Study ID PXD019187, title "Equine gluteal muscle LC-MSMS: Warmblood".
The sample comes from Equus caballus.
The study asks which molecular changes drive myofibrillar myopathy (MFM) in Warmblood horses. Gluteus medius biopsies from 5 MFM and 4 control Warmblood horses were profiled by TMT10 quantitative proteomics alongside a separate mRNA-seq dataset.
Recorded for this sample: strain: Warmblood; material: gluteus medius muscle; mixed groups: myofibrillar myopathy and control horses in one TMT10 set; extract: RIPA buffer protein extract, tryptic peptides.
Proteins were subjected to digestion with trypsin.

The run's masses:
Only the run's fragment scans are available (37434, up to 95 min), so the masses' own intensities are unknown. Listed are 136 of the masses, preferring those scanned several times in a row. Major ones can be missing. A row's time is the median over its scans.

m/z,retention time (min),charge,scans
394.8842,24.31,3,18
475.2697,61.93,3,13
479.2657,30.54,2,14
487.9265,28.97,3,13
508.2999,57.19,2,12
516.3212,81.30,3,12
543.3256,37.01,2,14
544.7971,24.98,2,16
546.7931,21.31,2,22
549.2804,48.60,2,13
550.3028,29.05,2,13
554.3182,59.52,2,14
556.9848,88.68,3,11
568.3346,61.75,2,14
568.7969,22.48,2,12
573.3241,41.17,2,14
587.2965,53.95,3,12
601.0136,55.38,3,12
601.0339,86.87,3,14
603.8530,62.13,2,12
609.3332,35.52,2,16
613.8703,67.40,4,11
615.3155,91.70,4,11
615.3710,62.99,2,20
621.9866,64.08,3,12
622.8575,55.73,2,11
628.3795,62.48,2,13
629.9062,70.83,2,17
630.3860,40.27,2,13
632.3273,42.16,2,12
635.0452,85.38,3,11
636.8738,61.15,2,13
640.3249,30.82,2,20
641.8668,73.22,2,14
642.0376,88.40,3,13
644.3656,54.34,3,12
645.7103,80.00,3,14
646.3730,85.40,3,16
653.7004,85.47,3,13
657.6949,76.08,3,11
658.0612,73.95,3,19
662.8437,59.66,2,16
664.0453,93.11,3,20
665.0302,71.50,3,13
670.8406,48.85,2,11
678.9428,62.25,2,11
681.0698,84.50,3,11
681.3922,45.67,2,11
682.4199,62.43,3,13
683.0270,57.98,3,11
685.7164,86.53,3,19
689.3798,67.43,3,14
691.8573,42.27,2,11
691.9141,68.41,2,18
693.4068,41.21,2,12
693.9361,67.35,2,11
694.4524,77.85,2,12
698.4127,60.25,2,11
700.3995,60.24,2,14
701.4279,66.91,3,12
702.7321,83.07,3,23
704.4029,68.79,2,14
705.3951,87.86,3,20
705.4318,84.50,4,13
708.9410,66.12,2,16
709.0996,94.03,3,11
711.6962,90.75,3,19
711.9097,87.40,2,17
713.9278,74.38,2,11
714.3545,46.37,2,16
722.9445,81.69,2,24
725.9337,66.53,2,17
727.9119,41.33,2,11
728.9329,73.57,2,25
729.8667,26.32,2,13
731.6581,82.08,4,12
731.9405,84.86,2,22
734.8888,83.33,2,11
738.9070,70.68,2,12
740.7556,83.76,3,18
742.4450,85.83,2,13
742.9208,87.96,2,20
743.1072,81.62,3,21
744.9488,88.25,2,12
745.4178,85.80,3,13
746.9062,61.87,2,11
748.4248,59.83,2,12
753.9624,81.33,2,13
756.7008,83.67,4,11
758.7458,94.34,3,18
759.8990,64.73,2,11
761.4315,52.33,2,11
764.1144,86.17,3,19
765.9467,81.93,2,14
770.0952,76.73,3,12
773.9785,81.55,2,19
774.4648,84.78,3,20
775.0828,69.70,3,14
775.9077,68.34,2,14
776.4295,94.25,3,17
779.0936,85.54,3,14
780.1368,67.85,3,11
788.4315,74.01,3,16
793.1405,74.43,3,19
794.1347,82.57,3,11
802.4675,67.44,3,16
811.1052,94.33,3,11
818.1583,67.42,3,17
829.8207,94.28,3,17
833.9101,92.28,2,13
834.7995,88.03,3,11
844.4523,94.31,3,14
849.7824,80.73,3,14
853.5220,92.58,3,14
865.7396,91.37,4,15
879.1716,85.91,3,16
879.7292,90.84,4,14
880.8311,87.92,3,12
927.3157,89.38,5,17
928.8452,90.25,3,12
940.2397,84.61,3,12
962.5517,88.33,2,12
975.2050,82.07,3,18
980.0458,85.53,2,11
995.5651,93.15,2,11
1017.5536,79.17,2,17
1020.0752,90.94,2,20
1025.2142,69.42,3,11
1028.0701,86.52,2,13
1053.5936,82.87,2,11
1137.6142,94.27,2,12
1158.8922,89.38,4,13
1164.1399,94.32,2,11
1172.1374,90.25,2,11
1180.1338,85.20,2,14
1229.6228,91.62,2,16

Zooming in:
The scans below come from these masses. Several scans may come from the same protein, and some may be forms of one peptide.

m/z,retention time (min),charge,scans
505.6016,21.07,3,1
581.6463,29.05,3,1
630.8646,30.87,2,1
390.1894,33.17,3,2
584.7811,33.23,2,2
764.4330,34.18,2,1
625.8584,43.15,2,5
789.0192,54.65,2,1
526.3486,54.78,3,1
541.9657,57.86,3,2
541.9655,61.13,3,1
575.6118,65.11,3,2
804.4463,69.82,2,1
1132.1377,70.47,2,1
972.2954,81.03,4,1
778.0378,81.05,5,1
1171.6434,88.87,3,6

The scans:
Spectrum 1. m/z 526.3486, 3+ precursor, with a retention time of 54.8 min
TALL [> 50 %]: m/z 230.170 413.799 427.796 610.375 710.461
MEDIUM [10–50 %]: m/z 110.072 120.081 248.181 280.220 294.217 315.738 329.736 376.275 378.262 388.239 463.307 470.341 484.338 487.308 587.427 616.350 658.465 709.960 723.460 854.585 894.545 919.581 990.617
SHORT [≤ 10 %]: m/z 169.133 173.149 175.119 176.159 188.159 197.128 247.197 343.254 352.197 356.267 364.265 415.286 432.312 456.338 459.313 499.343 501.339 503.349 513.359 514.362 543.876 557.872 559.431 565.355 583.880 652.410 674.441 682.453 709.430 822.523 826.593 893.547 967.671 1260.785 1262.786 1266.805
Fragment annotation:
- F immonium, 120.081
- internal PV-28, 169.133
- internal PV, 197.128
- whole tag, 230.170
- b1^2, 294.217
- b2^2, 329.736
- y1, 376.275
- b3^2, 378.262
- b4^2, 427.796
- y2, 463.307
- b5^2, 484.338
- b6^2, 557.872
- a1, 559.431
- b1, 587.427
- y3, 610.375
- b2, 658.465
- y4, 723.460
- y5, 822.523
- a4, 826.593
- b4, 854.585
- y6, 919.581
- b5, 967.671
- y7, 990.617
Assignment: [TMT6plex]-K[TMT6plex]APVLFSK[TMT6plex]
Confidence in the match: 99%
From: NAD(P) transhydrogenase, mitochondrial (NNT, A0A3Q2HMT7)

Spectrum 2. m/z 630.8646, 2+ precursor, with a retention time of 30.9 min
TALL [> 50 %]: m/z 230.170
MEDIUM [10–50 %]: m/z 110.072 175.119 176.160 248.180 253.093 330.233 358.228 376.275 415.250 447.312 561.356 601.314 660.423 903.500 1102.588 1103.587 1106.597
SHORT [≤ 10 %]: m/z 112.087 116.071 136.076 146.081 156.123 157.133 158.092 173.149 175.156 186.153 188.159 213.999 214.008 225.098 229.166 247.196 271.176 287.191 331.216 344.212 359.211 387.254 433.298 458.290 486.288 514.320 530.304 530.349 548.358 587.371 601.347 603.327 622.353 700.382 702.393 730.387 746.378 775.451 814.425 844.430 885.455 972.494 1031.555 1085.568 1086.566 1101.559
Fragment annotation:
- whole tag, 230.170
- a1, 330.233
- b1, 358.228
- y1, 376.275
- a2, 387.254
- b2, 415.250
- y2, 447.312
- a3, 458.290
- b3, 486.288
- y3, 561.356
- b4, 601.314
- p-17^2, 622.353
- y4, 660.423
- b5, 700.382
- y5, 775.451
- b6, 814.425
- b7, 885.455
- y7, 903.500
Assignment: [TMT6plex]-QGADVNAK[TMT6plex]
Confidence in the match: 99%
From: Ankyrin 2 (ANK2, F6SQP2)

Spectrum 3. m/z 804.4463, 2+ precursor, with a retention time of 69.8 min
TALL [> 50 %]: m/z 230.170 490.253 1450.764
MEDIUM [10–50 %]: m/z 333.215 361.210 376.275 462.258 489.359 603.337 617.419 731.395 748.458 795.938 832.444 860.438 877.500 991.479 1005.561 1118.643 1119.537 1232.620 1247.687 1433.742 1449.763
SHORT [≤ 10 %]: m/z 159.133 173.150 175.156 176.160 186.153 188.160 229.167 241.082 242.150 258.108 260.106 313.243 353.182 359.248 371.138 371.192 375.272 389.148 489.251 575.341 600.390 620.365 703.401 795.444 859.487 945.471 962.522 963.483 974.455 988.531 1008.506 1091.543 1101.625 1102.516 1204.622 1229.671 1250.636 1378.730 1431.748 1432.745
Fragment annotation:
- whole tag, 230.170
- internal IQ, 242.150
- internal QE, 258.108
- internal MQ, 260.106
- a1, 333.215
- internal EIQ-18, 353.182
- y1-17, 359.248
- b1, 361.210
- internal QEM-18, 371.138
- internal EIQ, 371.192
- y1, 376.275
- internal QEM, 389.148
- a2, 462.258
- y2, 489.359
- b2, 490.253
- a3, 575.341
- y3-17, 600.390
- b3, 603.337
- y3, 617.419
- a4, 703.401
- b4, 731.395
- y4, 748.458
- p-18^2, 795.444
- p-17^2, 795.938
- a5, 832.444
- y5-18, 859.487
- b5, 860.438
- y5, 877.500
- a6, 963.483
- b6-17, 974.455
- y6-17, 988.531
- b6, 991.479
- y6, 1005.561
- a7, 1091.543
- y7-17, 1101.625
- b7-17, 1102.516
- y7, 1118.643
- b7, 1119.537
- a8, 1204.622
- y8-18, 1229.671
- b8, 1232.620
- y8, 1247.687
Assignment: [TMT6plex]-MEIQEMQLK[TMT6plex]
Confidence in the match: 50%
Not ruled out: [TMT6plex]-MELQEMQLK[TMT6plex] - 50%
The I/L forms fit the peaks equally well.
From: Tropomyosin 2 (TPM2, A0A3Q2H546)

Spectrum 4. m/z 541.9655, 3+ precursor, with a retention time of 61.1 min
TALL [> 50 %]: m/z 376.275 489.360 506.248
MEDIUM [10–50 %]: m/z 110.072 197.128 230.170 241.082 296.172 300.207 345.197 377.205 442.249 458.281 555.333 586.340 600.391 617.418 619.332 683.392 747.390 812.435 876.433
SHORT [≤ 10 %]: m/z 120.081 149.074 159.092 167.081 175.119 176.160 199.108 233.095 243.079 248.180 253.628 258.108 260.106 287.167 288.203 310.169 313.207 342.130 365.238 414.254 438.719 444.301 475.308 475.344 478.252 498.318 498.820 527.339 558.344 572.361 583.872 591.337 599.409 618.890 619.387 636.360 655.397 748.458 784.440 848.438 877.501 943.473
Fragment annotation:
- whole tag, 230.170
- internal QE, 258.108
- internal MQ, 260.106
- y1, 376.275
- b1, 377.205
- b2-64, 442.249
- a2, 478.252
- y2, 489.360
- b2, 506.248
- b3-64, 555.333
- a3, 591.337
- y3-18, 599.409
- y3-17, 600.391
- y3, 617.418
- b3, 619.332
- b4-64, 683.392
- b4, 747.390
- y4, 748.458
- p^2, 812.435
- a5, 848.438
- b5, 876.433
- y5, 877.501
- b6-64, 943.473
Assignment: [TMT6plex]-M[Oxidation]EIQEMQLK[TMT6plex]
Confidence in the match: 50%
Not ruled out: [TMT6plex]-M[Oxidation]ELQEMQLK[TMT6plex] - 50%
The I/L forms fit the peaks equally well.
From: Tropomyosin 2 (TPM2, A0A3Q2H546)

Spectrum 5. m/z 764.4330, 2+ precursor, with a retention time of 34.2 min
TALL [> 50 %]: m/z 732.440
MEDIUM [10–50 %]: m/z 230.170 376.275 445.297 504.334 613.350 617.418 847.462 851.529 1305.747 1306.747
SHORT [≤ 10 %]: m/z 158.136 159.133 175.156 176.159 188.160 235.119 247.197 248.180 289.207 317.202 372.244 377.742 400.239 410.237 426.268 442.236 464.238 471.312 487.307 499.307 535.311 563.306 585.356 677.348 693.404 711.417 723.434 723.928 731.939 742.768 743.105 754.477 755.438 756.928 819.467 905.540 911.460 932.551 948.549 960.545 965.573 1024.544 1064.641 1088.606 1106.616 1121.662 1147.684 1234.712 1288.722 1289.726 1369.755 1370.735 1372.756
Fragment annotation:
- whole tag, 230.170
- a1, 289.207
- b1, 317.202
- y1, 376.275
- y4^2, 377.742
- b2-64, 400.239
- y5^2, 426.268
- b2, 464.238
- y2-17, 487.307
- b3-64, 499.307
- y2, 504.334
- a3, 535.311
- b3, 563.306
- b4-64, 613.350
- y3, 617.418
- b4, 677.348
- p-64^2, 732.440
- y4, 754.477
- p-18^2, 755.438
- b6-64, 847.462
- y5, 851.529
- b6, 911.460
- y6-17, 948.549
- b7-64, 960.545
- y6, 965.573
- b7, 1024.544
- y7, 1064.641
- b8-64, 1088.606
- y8-64, 1147.684
Assignment: [TMT6plex]-SM[Oxidation]VNPHIQK[TMT6plex]
Confidence in the match: 99%
From: CDGSH iron sulfur domain-containing protein-like protein (K9K462)

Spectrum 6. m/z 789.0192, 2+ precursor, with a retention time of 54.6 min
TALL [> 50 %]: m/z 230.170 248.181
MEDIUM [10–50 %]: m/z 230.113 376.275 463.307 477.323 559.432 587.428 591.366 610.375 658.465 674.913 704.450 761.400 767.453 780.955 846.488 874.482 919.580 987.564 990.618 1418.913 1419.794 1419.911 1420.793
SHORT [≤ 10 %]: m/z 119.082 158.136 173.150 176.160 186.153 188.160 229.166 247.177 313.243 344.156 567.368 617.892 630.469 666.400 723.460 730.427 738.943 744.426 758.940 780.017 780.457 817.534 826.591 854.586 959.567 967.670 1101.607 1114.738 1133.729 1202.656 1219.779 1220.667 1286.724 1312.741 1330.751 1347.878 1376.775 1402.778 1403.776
The same neutral mass as scan 1, at another charge and at about the same time. Recurring here: scan 1's b4, b5, y1, y2, y3, y4, y6 and y7.
Fragment annotation:
- whole tag, 230.170
- y1, 376.275
- y2, 463.307
- a1, 559.432
- b1, 587.428
- y3, 610.375
- a2, 630.469
- b2, 658.465
- y4, 723.460
- p-18^2, 780.017
- a4, 826.591
- b4, 854.586
- y6, 919.580
- b5, 967.670
- y7, 990.618
- b6, 1114.738
Assignment: [TMT6plex]-K[TMT6plex]APVLFSK[TMT6plex]
Confidence in the match: 99%
From: NAD(P) transhydrogenase, mitochondrial (NNT, A0A3Q2HMT7)

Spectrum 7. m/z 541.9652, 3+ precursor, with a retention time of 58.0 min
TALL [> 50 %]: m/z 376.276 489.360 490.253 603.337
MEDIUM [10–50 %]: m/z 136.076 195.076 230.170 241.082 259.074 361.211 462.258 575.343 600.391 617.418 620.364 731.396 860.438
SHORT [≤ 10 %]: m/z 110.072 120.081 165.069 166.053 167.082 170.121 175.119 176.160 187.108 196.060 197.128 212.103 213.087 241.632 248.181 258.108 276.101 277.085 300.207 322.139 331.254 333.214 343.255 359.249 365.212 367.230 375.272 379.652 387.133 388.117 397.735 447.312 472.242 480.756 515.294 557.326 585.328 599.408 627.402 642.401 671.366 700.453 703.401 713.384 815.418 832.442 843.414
Fragment annotation:
- whole tag, 230.170
- internal QE, 258.108
- internal EM[Oxidation]-18, 259.074
- internal M[Oxidation]Q, 276.101
- internal EM[Oxidation], 277.085
- a1, 333.214
- y1-17, 359.249
- b1, 361.211
- y1, 376.276
- a2, 462.258
- b2-18, 472.242
- y2, 489.360
- b2, 490.253
- a3, 575.343
- b3-18, 585.328
- y3-18, 599.408
- y3-17, 600.391
- b3, 603.337
- y3, 617.418
- y4-64, 700.453
- a4, 703.401
- b4-18, 713.384
- b4, 731.396
- a5, 832.442
- b5-17, 843.414
- b5, 860.438
Assignment: [TMT6plex]-MEIQEM[Oxidation]QLK[TMT6plex]
Confidence in the match: 50%
Not ruled out: [TMT6plex]-MELQEM[Oxidation]QLK[TMT6plex] - 50%
The I/L forms fit the peaks equally well.
From: Tropomyosin 2 (TPM2, A0A3Q2H546)

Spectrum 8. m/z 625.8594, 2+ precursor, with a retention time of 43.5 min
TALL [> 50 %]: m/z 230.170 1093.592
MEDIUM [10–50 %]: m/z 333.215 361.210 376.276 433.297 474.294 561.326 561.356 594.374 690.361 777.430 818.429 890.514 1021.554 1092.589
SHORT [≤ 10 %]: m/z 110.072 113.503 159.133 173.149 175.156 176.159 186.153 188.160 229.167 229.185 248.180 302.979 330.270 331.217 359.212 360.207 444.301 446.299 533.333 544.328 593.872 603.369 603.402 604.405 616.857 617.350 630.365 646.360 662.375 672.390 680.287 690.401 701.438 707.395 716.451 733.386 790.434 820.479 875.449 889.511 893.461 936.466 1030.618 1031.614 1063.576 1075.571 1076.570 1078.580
Fragment annotation:
- whole tag, 230.170
- a1, 333.215
- b1, 361.210
- y1, 376.276
- y2, 433.297
- a2, 446.299
- b2, 474.294
- a3, 533.333
- y3-17, 544.328
- b3, 561.326
- y3, 561.356
- p-18^2, 616.857
- p-17^2, 617.350
- y4-18, 672.390
- y4, 690.401
- y5, 777.430
- a5, 790.434
- b5, 818.429
- b6, 875.449
- y6, 890.514
Assignment: [TMT6plex]-MLSEQGK[TMT6plex]
Confidence in the match: 99%
From: NAD(P) transhydrogenase, mitochondrial (NNT, A0A3Q2HMT7)

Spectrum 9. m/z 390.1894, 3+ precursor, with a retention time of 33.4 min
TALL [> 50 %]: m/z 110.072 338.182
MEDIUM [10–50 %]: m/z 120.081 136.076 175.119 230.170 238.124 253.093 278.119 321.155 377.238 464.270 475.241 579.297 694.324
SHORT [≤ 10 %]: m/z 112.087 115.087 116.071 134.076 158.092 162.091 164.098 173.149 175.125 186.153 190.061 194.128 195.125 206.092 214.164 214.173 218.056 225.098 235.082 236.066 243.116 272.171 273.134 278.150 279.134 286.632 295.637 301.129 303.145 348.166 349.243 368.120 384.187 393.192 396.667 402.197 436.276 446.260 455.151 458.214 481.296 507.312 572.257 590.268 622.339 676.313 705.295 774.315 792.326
Fragment annotation:
- H immonium, 110.072
- R-17 immonium, 112.087
- F immonium, 120.081
- Y immonium, 136.076
- y1-17, 158.092
- y1, 175.119
- internal DH-28, 225.098
- whole tag, 230.170
- y3^2, 238.124
- internal DH, 253.093
- internal HY-28, 273.134
- y4-18^2, 286.632
- y4^2, 295.637
- internal HY, 301.129
- y2-17, 321.155
- y2, 338.182
- a1, 349.243
- internal DDH, 368.120
- b1, 377.238
- p-18^3, 384.187
- y6^2, 396.667
- a2, 436.276
- b2-18, 446.260
- internal SDDH, 455.151
- y3-17, 458.214
- b2, 464.270
- y3, 475.241
- y4-18, 572.257
- b3, 579.297
- y4, 590.268
- b4-18, 676.313
- b4, 694.324
- y5, 705.295
- y6-18, 774.315
- y6, 792.326
Assignment: [TMT6plex]-FSDDHYR
Confidence in the match: 99%
From: NAD(P) transhydrogenase, mitochondrial (NNT, A0A3Q2HMT7)

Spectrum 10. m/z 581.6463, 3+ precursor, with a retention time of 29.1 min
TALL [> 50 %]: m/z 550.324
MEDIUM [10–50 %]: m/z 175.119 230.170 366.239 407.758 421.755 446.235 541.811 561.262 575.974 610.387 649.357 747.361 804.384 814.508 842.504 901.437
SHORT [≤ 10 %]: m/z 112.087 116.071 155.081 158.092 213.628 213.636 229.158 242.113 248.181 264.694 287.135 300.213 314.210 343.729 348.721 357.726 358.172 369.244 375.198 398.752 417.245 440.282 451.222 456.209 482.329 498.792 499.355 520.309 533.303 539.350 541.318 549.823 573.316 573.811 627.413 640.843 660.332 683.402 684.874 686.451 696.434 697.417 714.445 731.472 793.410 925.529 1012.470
Fragment annotation:
- R-17 immonium, 112.087
- internal PG, 155.081
- y1-17, 158.092
- y1, 175.119
- b2^2, 229.158
- whole tag, 230.170
- internal PGS, 242.113
- y2-17, 287.135
- b4^2, 314.210
- b5-18^2, 348.721
- b5^2, 357.726
- y3-17, 358.172
- y3, 375.198
- b6^2, 421.755
- b2-17, 440.282
- y4, 446.235
- y9^2, 451.222
- internal PGSVD, 456.209
- b8^2, 498.792
- b9-18^2, 533.303
- b3-17, 539.350
- y5, 561.262
- p-17^3, 575.974
- b4-17, 610.387
- b4, 627.413
- b11-17^2, 640.843
- b11^2, 649.357
- y6, 660.332
- b12^2, 684.874
- a5, 686.451
- b5-18, 696.434
- b5-17, 697.417
- b5, 714.445
- y7, 747.361
- y8, 804.384
- a6, 814.508
- b6, 842.504
- y9, 901.437
- y10-17, 1012.470
Assignment: [TMT6plex]-RAVASQPGSVDAAER
Confidence in the match: 99%
From: 4'-phosphopantetheine phosphatase (PANK4, A0A3Q2ICT0)

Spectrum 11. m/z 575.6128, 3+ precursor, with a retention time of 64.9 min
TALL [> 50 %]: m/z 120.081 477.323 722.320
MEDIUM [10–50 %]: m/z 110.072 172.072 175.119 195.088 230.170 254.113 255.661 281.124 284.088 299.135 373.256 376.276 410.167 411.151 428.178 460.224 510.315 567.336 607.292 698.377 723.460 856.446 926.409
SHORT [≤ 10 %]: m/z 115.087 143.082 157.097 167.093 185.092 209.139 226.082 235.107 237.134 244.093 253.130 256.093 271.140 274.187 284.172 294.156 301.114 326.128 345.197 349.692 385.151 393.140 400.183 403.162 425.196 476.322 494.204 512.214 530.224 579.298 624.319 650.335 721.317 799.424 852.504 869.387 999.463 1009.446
Fragment annotation:
- H immonium, 110.072
- F immonium, 120.081
- internal GH-28, 167.093
- y1, 175.119
- internal GH, 195.088
- internal HV-28, 209.139
- whole tag, 230.170
- internal HV, 237.134
- y4^2, 255.661
- y2, 274.187
- y5^2, 284.172
- internal GHV, 294.156
- internal MGH, 326.128
- b1, 345.197
- y6^2, 349.692
- y3, 373.256
- internal FDF, 410.167
- internal MGHV, 425.196
- b2, 460.224
- y4, 510.315
- y5, 567.336
- a3, 579.298
- b3, 607.292
- y6, 698.377
- b4, 722.320
- y7, 799.424
- y8, 856.446
- b5, 869.387
- b6, 926.409
- b7-18, 1009.446
Assignment: [TMT6plex]-DDFDFGTMGHVVR
Confidence in the match: 99%
From: NAD(P) transhydrogenase, mitochondrial (NNT, A0A3Q2HMT7)

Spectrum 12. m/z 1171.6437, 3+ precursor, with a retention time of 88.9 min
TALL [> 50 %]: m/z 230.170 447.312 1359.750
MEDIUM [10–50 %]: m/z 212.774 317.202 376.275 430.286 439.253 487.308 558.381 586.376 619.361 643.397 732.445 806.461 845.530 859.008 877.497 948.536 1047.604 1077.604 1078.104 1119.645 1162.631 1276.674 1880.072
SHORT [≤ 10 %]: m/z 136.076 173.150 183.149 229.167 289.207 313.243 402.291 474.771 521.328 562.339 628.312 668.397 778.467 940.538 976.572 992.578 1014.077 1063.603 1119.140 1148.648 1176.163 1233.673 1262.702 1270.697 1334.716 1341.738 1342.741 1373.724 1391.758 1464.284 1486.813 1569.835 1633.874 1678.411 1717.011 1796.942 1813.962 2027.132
Fragment annotation:
- Y immonium, 136.076
- whole tag, 230.170
- a1, 289.207
- b1, 317.202
- y1, 376.275
- a2, 402.291
- b2, 430.286
- y2, 447.312
- b3, 487.308
- internal YK[TMT6plex], 521.328
- a4, 558.381
- y3, 562.339
- b4, 586.376
- y4, 619.361
- internal PNTAML, 628.312
- b5, 643.397
- internal FYK[TMT6plex], 668.397
- y5, 732.445
- a6, 778.467
- b6, 806.461
- y6, 845.530
- y12^2, 859.008
- b7, 877.497
- y13^2, 940.538
- b8, 948.536
- y7, 976.572
- y14^2, 1014.077
- b9, 1047.604
- b16^2, 1077.604
- b16^2 isotope, 1078.104
- y16^2, 1119.140
- y16^2 isotope, 1119.645
- y9, 1148.648
- b10, 1162.631
- y17^2, 1176.163
- b19^2, 1233.673
- y10, 1262.702
- b11, 1276.674
- b21^2, 1334.716
- y11-18, 1341.738
- y11-18 isotope, 1342.741
- y11, 1359.750
- b12, 1373.724
- y23^2, 1464.284
- b13, 1486.813
- b14, 1633.874
- y12, 1717.011
- b15, 1796.942
- y13, 1880.072
- y14, 2027.132
Assignment: [TMT6plex]-SLGVGYAAVDNPIFYK[TMT6plex]PNTAMLLGDAK[TMT6plex]
Confidence in the match: 99%
From: NAD(P) transhydrogenase, mitochondrial (NNT, A0A3Q2HMT7)

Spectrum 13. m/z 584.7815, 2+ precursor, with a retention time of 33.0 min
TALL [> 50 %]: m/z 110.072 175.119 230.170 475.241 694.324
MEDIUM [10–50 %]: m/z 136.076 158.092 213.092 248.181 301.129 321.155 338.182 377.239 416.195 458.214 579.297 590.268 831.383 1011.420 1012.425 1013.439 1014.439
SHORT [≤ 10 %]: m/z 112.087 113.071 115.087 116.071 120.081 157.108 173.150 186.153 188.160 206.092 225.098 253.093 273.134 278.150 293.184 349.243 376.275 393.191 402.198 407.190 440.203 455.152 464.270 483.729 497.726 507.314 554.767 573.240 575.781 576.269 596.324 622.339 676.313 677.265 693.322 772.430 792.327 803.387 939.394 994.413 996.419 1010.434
The same neutral mass as scan 9, at another charge and at about the same time. Recurring here: scan 9's b2, b3, b4, y1, y2, y3, y4 and y6.
Fragment annotation:
- H immonium, 110.072
- R-17 immonium, 112.087
- F immonium, 120.081
- Y immonium, 136.076
- y1-18, 157.108
- y1-17, 158.092
- y1, 175.119
- internal DH-28, 225.098
- whole tag, 230.170
- internal DH, 253.093
- internal HY-28, 273.134
- internal HY, 301.129
- y2-17, 321.155
- y2, 338.182
- a1, 349.243
- b1, 377.239
- b5-18^2, 407.190
- b5^2, 416.195
- internal SDDH, 455.152
- y3-17, 458.214
- b2, 464.270
- y3, 475.241
- b6^2, 497.726
- y4-17, 573.240
- p-18^2, 575.781
- p-17^2, 576.269
- b3, 579.297
- y4, 590.268
- b4-18, 676.313
- b4, 694.324
- y6, 792.327
- a5, 803.387
- b5, 831.383
Assignment: [TMT6plex]-FSDDHYR
Confidence in the match: 99%
From: NAD(P) transhydrogenase, mitochondrial (NNT, A0A3Q2HMT7)

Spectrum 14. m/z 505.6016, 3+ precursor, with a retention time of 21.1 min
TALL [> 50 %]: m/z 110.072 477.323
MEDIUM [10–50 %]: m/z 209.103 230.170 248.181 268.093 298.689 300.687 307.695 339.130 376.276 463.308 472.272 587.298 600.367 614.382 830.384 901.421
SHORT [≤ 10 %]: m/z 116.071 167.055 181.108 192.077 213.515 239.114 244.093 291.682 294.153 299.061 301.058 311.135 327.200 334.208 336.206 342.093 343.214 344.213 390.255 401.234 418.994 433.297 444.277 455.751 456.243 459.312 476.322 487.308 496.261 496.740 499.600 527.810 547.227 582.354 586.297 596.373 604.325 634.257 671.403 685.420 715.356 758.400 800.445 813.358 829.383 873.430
Fragment annotation:
- H immonium, 110.072
- internal AH-28, 181.108
- internal AH, 209.103
- whole tag, 230.170
- internal HT, 239.114
- internal DQ, 244.093
- y3-18^2, 298.689
- y3^2, 307.695
- y4-18^2, 334.208
- y4^2, 343.214
- b1, 344.213
- y1, 376.276
- b2, 401.234
- a3, 444.277
- y6-18^2, 455.751
- y6-17^2, 456.243
- y2-18, 459.312
- b3, 472.272
- y2, 477.323
- p-18^3, 499.600
- y9^2, 586.297
- b4, 587.298
- y3-18, 596.373
- y3, 614.382
- y4, 685.420
- b5, 715.356
- y5, 800.445
- b6-17, 813.358
- b6, 830.384
- a7, 873.430
- b7, 901.421
Assignment: [TMT6plex]-NGADQDAHTK[TMT6plex]
Confidence in the match: 99%
From: Ankyrin 2 (ANK2, F6SQP2)

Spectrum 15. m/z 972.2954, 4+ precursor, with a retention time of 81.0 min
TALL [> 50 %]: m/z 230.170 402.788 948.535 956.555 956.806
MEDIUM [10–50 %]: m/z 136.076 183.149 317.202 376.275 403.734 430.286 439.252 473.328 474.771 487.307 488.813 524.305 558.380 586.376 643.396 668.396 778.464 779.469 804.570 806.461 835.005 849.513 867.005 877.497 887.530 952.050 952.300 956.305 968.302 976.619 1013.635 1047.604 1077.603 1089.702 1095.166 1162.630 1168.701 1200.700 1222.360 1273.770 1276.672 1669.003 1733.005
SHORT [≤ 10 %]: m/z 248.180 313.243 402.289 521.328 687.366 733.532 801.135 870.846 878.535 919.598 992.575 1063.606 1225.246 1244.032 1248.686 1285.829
Compared with scan 12, the neutral mass is about 373.24 Da heavier. The peaks in common include scan 12's b6, b7, b8, b9, b10, b11, b16^2 and y1. Moved by the same mass, divided by the ion's charge: scan 12's y11 to 1733.005 (y12 here), y14^2 to 1200.700 (y15^2 here).
Fragment annotation:
- Y immonium, 136.076
- whole tag, 230.170
- b1, 317.202
- y1, 376.275
- a2, 402.289
- y3^2, 402.788
- b2, 430.286
- b3, 487.307
- y5^2, 488.813
- internal YK[TMT6plex], 521.328
- a4, 558.380
- b4, 586.376
- b5, 643.396
- internal FYK[TMT6plex], 668.396
- y2, 733.532
- a6, 778.464
- y3, 804.570
- b6, 806.461
- y12-64^2, 835.005
- a7, 849.513
- y12^2, 867.005
- y17^3, 870.846
- b7, 877.497
- internal PIFYK[TMT6plex], 878.535
- y4, 919.598
- b8, 948.535
- p-64^4, 956.305
- p-64^4 isotope, 956.555
- p-64^4 2nd isotope, 956.806
- y5, 976.619
- b9, 1047.604
- b16^2, 1077.603
- y6, 1089.702
- b10, 1162.630
- y15-64^2, 1168.701
- y15^2, 1200.700
- a11, 1248.686
- b11, 1276.672
- y8-64, 1285.829
- y12-64, 1669.003
- y12, 1733.005
Assignment: [TMT6plex]-SLGVGYAAVDNPIFYK[TMT6plex]PNTAM[Oxidation]LLGDAK[TMT6plex]K[TMT6plex]
Confidence in the match: 99%
From: NAD(P) transhydrogenase, mitochondrial (NNT, A0A3Q2HMT7)

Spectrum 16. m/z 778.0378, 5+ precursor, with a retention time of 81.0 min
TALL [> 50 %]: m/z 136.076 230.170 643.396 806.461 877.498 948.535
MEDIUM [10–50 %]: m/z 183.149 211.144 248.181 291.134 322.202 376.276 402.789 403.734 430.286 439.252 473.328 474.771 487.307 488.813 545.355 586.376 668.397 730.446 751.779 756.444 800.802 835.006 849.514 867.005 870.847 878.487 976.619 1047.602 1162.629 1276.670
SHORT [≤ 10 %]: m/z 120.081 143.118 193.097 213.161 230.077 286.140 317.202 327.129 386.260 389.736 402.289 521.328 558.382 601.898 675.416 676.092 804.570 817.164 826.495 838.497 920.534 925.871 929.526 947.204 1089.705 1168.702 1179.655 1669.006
The same neutral mass as scan 15, at another charge and at about the same time. Shared peaks include that scan's y1, y3, y3^2, y5, y5^2, y6, y12^2 and y17^3.
Fragment annotation:
- F immonium, 120.081
- Y immonium, 136.076
- internal PI-28, 183.149
- internal PI, 211.144
- internal DN, 230.077
- whole tag, 230.170
- internal AVD, 286.140
- b1, 317.202
- internal DNP, 327.129
- y1, 376.276
- a2, 402.289
- y3^2, 402.789
- b2, 430.286
- b3, 487.307
- y5^2, 488.813
- internal YK[TMT6plex], 521.328
- y6^2, 545.355
- a4, 558.382
- b4, 586.376
- y7^2, 601.898
- b5, 643.396
- internal FYK[TMT6plex], 668.397
- y8^2, 675.416
- y14^3, 751.779
- y15^3, 800.802
- y3, 804.570
- b6, 806.461
- y12-64^2, 835.006
- y16^3, 838.497
- a7, 849.514
- y12^2, 867.005
- y17^3, 870.847
- b7, 877.498
- b7 isotope, 878.487
- a8, 920.534
- y19^3, 947.204
- b8, 948.535
- y5, 976.619
- b9, 1047.602
- y6, 1089.705
- b10, 1162.629
- b11, 1276.670
- y12-64, 1669.006
Assignment: [TMT6plex]-SLGVGYAAVDNPIFYK[TMT6plex]PNTAM[Oxidation]LLGDAK[TMT6plex]K[TMT6plex]
Confidence in the match: 99%
From: NAD(P) transhydrogenase, mitochondrial (NNT, A0A3Q2HMT7)

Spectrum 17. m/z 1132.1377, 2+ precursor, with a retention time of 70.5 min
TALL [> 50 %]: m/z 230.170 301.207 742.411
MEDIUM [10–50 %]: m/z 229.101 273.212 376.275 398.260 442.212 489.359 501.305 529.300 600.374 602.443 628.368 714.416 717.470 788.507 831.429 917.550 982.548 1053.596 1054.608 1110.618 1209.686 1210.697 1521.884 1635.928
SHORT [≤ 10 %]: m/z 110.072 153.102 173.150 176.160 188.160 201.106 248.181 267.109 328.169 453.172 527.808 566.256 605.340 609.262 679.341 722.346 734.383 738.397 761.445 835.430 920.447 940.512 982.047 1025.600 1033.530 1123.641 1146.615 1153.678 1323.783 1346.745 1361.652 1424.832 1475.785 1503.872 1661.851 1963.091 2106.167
Fragment annotation:
- H immonium, 110.072
- internal PM-28, 201.106
- internal PM, 229.101
- whole tag, 230.170
- internal HE, 267.109
- a1, 273.212
- b1, 301.207
- internal PMV, 328.169
- y1, 376.275
- b2, 398.260
- internal PMVN, 442.212
- internal HEAD, 453.172
- y2, 489.359
- a3, 501.305
- b3, 529.300
- a4, 600.374
- y3, 602.443
- internal PTLGVH, 605.340
- b4, 628.368
- a5, 714.416
- y4, 717.470
- b12^2, 738.397
- b5, 742.411
- y12^2, 761.445
- y5, 788.507
- b14^2, 831.429
- y6, 917.550
- b7, 940.512
- y16^2, 982.047
- y16^2 isotope, 982.548
- a8, 1025.600
- b8, 1053.596
- y7, 1054.608
- b9, 1110.618
- p-17^2, 1123.641
- y8, 1153.678
- b10, 1209.686
- y9, 1210.697
- y10, 1323.783
- b11, 1346.745
- y11, 1424.832
- b12, 1475.785
- y12-18, 1503.872
- y12, 1521.884
- y13, 1635.928
- b14, 1661.851
- y16, 1963.091
Assignment: [TMT6plex]-APMVNPTLGVHEADLLK[TMT6plex]
Confidence in the match: 99%
From: NAD(P) transhydrogenase, mitochondrial (NNT, A0A3Q2HMT7)

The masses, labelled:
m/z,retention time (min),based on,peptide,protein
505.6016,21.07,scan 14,[TMT6plex]-NGADQDAHTK[TMT6plex],ANK2
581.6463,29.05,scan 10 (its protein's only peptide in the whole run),[TMT6plex]-RAVASQPGSVDAAER,PANK4 (rests on one peptide)
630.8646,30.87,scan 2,[TMT6plex]-QGADVNAK[TMT6plex],ANK2
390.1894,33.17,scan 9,[TMT6plex]-FSDDHYR,NNT
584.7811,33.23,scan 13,[TMT6plex]-FSDDHYR,NNT
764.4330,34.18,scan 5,[TMT6plex]-SM[Oxidation]VNPHIQK[TMT6plex],CDGSH iron sulfur domain-containing protein-like protein (K9K462)
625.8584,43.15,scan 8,[TMT6plex]-MLSEQGK[TMT6plex],NNT
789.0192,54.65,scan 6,[TMT6plex]-K[TMT6plex]APVLFSK[TMT6plex],NNT
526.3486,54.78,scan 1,[TMT6plex]-K[TMT6plex]APVLFSK[TMT6plex],NNT
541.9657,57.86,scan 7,[TMT6plex]-MEIQEM[Oxidation]QLK[TMT6plex] (I or L uncertain),TPM2
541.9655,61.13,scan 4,[TMT6plex]-M[Oxidation]EIQEMQLK[TMT6plex] (I or L uncertain),TPM2
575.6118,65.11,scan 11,[TMT6plex]-DDFDFGTMGHVVR,NNT
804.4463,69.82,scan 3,[TMT6plex]-MEIQEMQLK[TMT6plex] (I or L uncertain),TPM2
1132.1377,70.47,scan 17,[TMT6plex]-APMVNPTLGVHEADLLK[TMT6plex],NNT
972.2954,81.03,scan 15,[TMT6plex]-SLGVGYAAVDNPIFYK[TMT6plex]PNTAM[Oxidation]LLGDAK[TMT6plex]K[TMT6plex],NNT
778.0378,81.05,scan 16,[TMT6plex]-SLGVGYAAVDNPIFYK[TMT6plex]PNTAM[Oxidation]LLGDAK[TMT6plex]K[TMT6plex],NNT
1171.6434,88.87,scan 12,[TMT6plex]-SLGVGYAAVDNPIFYK[TMT6plex]PNTAMLLGDAK[TMT6plex],NNT

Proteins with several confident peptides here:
- Scans 1, 6, 8, 9, 11, 12, 13, 15, 16 and 17: 7 peptides of NAD(P) transhydrogenase, mitochondrial (NNT, A0A3Q2HMT7). These scans cover residues 103-109, 132-148, 326-333, 414-426, 993-999 and 1087-1114 of its 1129 residues.
- Scans 2 and 14: 2 peptides of Ankyrin 2 (ANK2, F6SQP2). These scans cover residues 717-726 and 750-757 of its 4019 residues.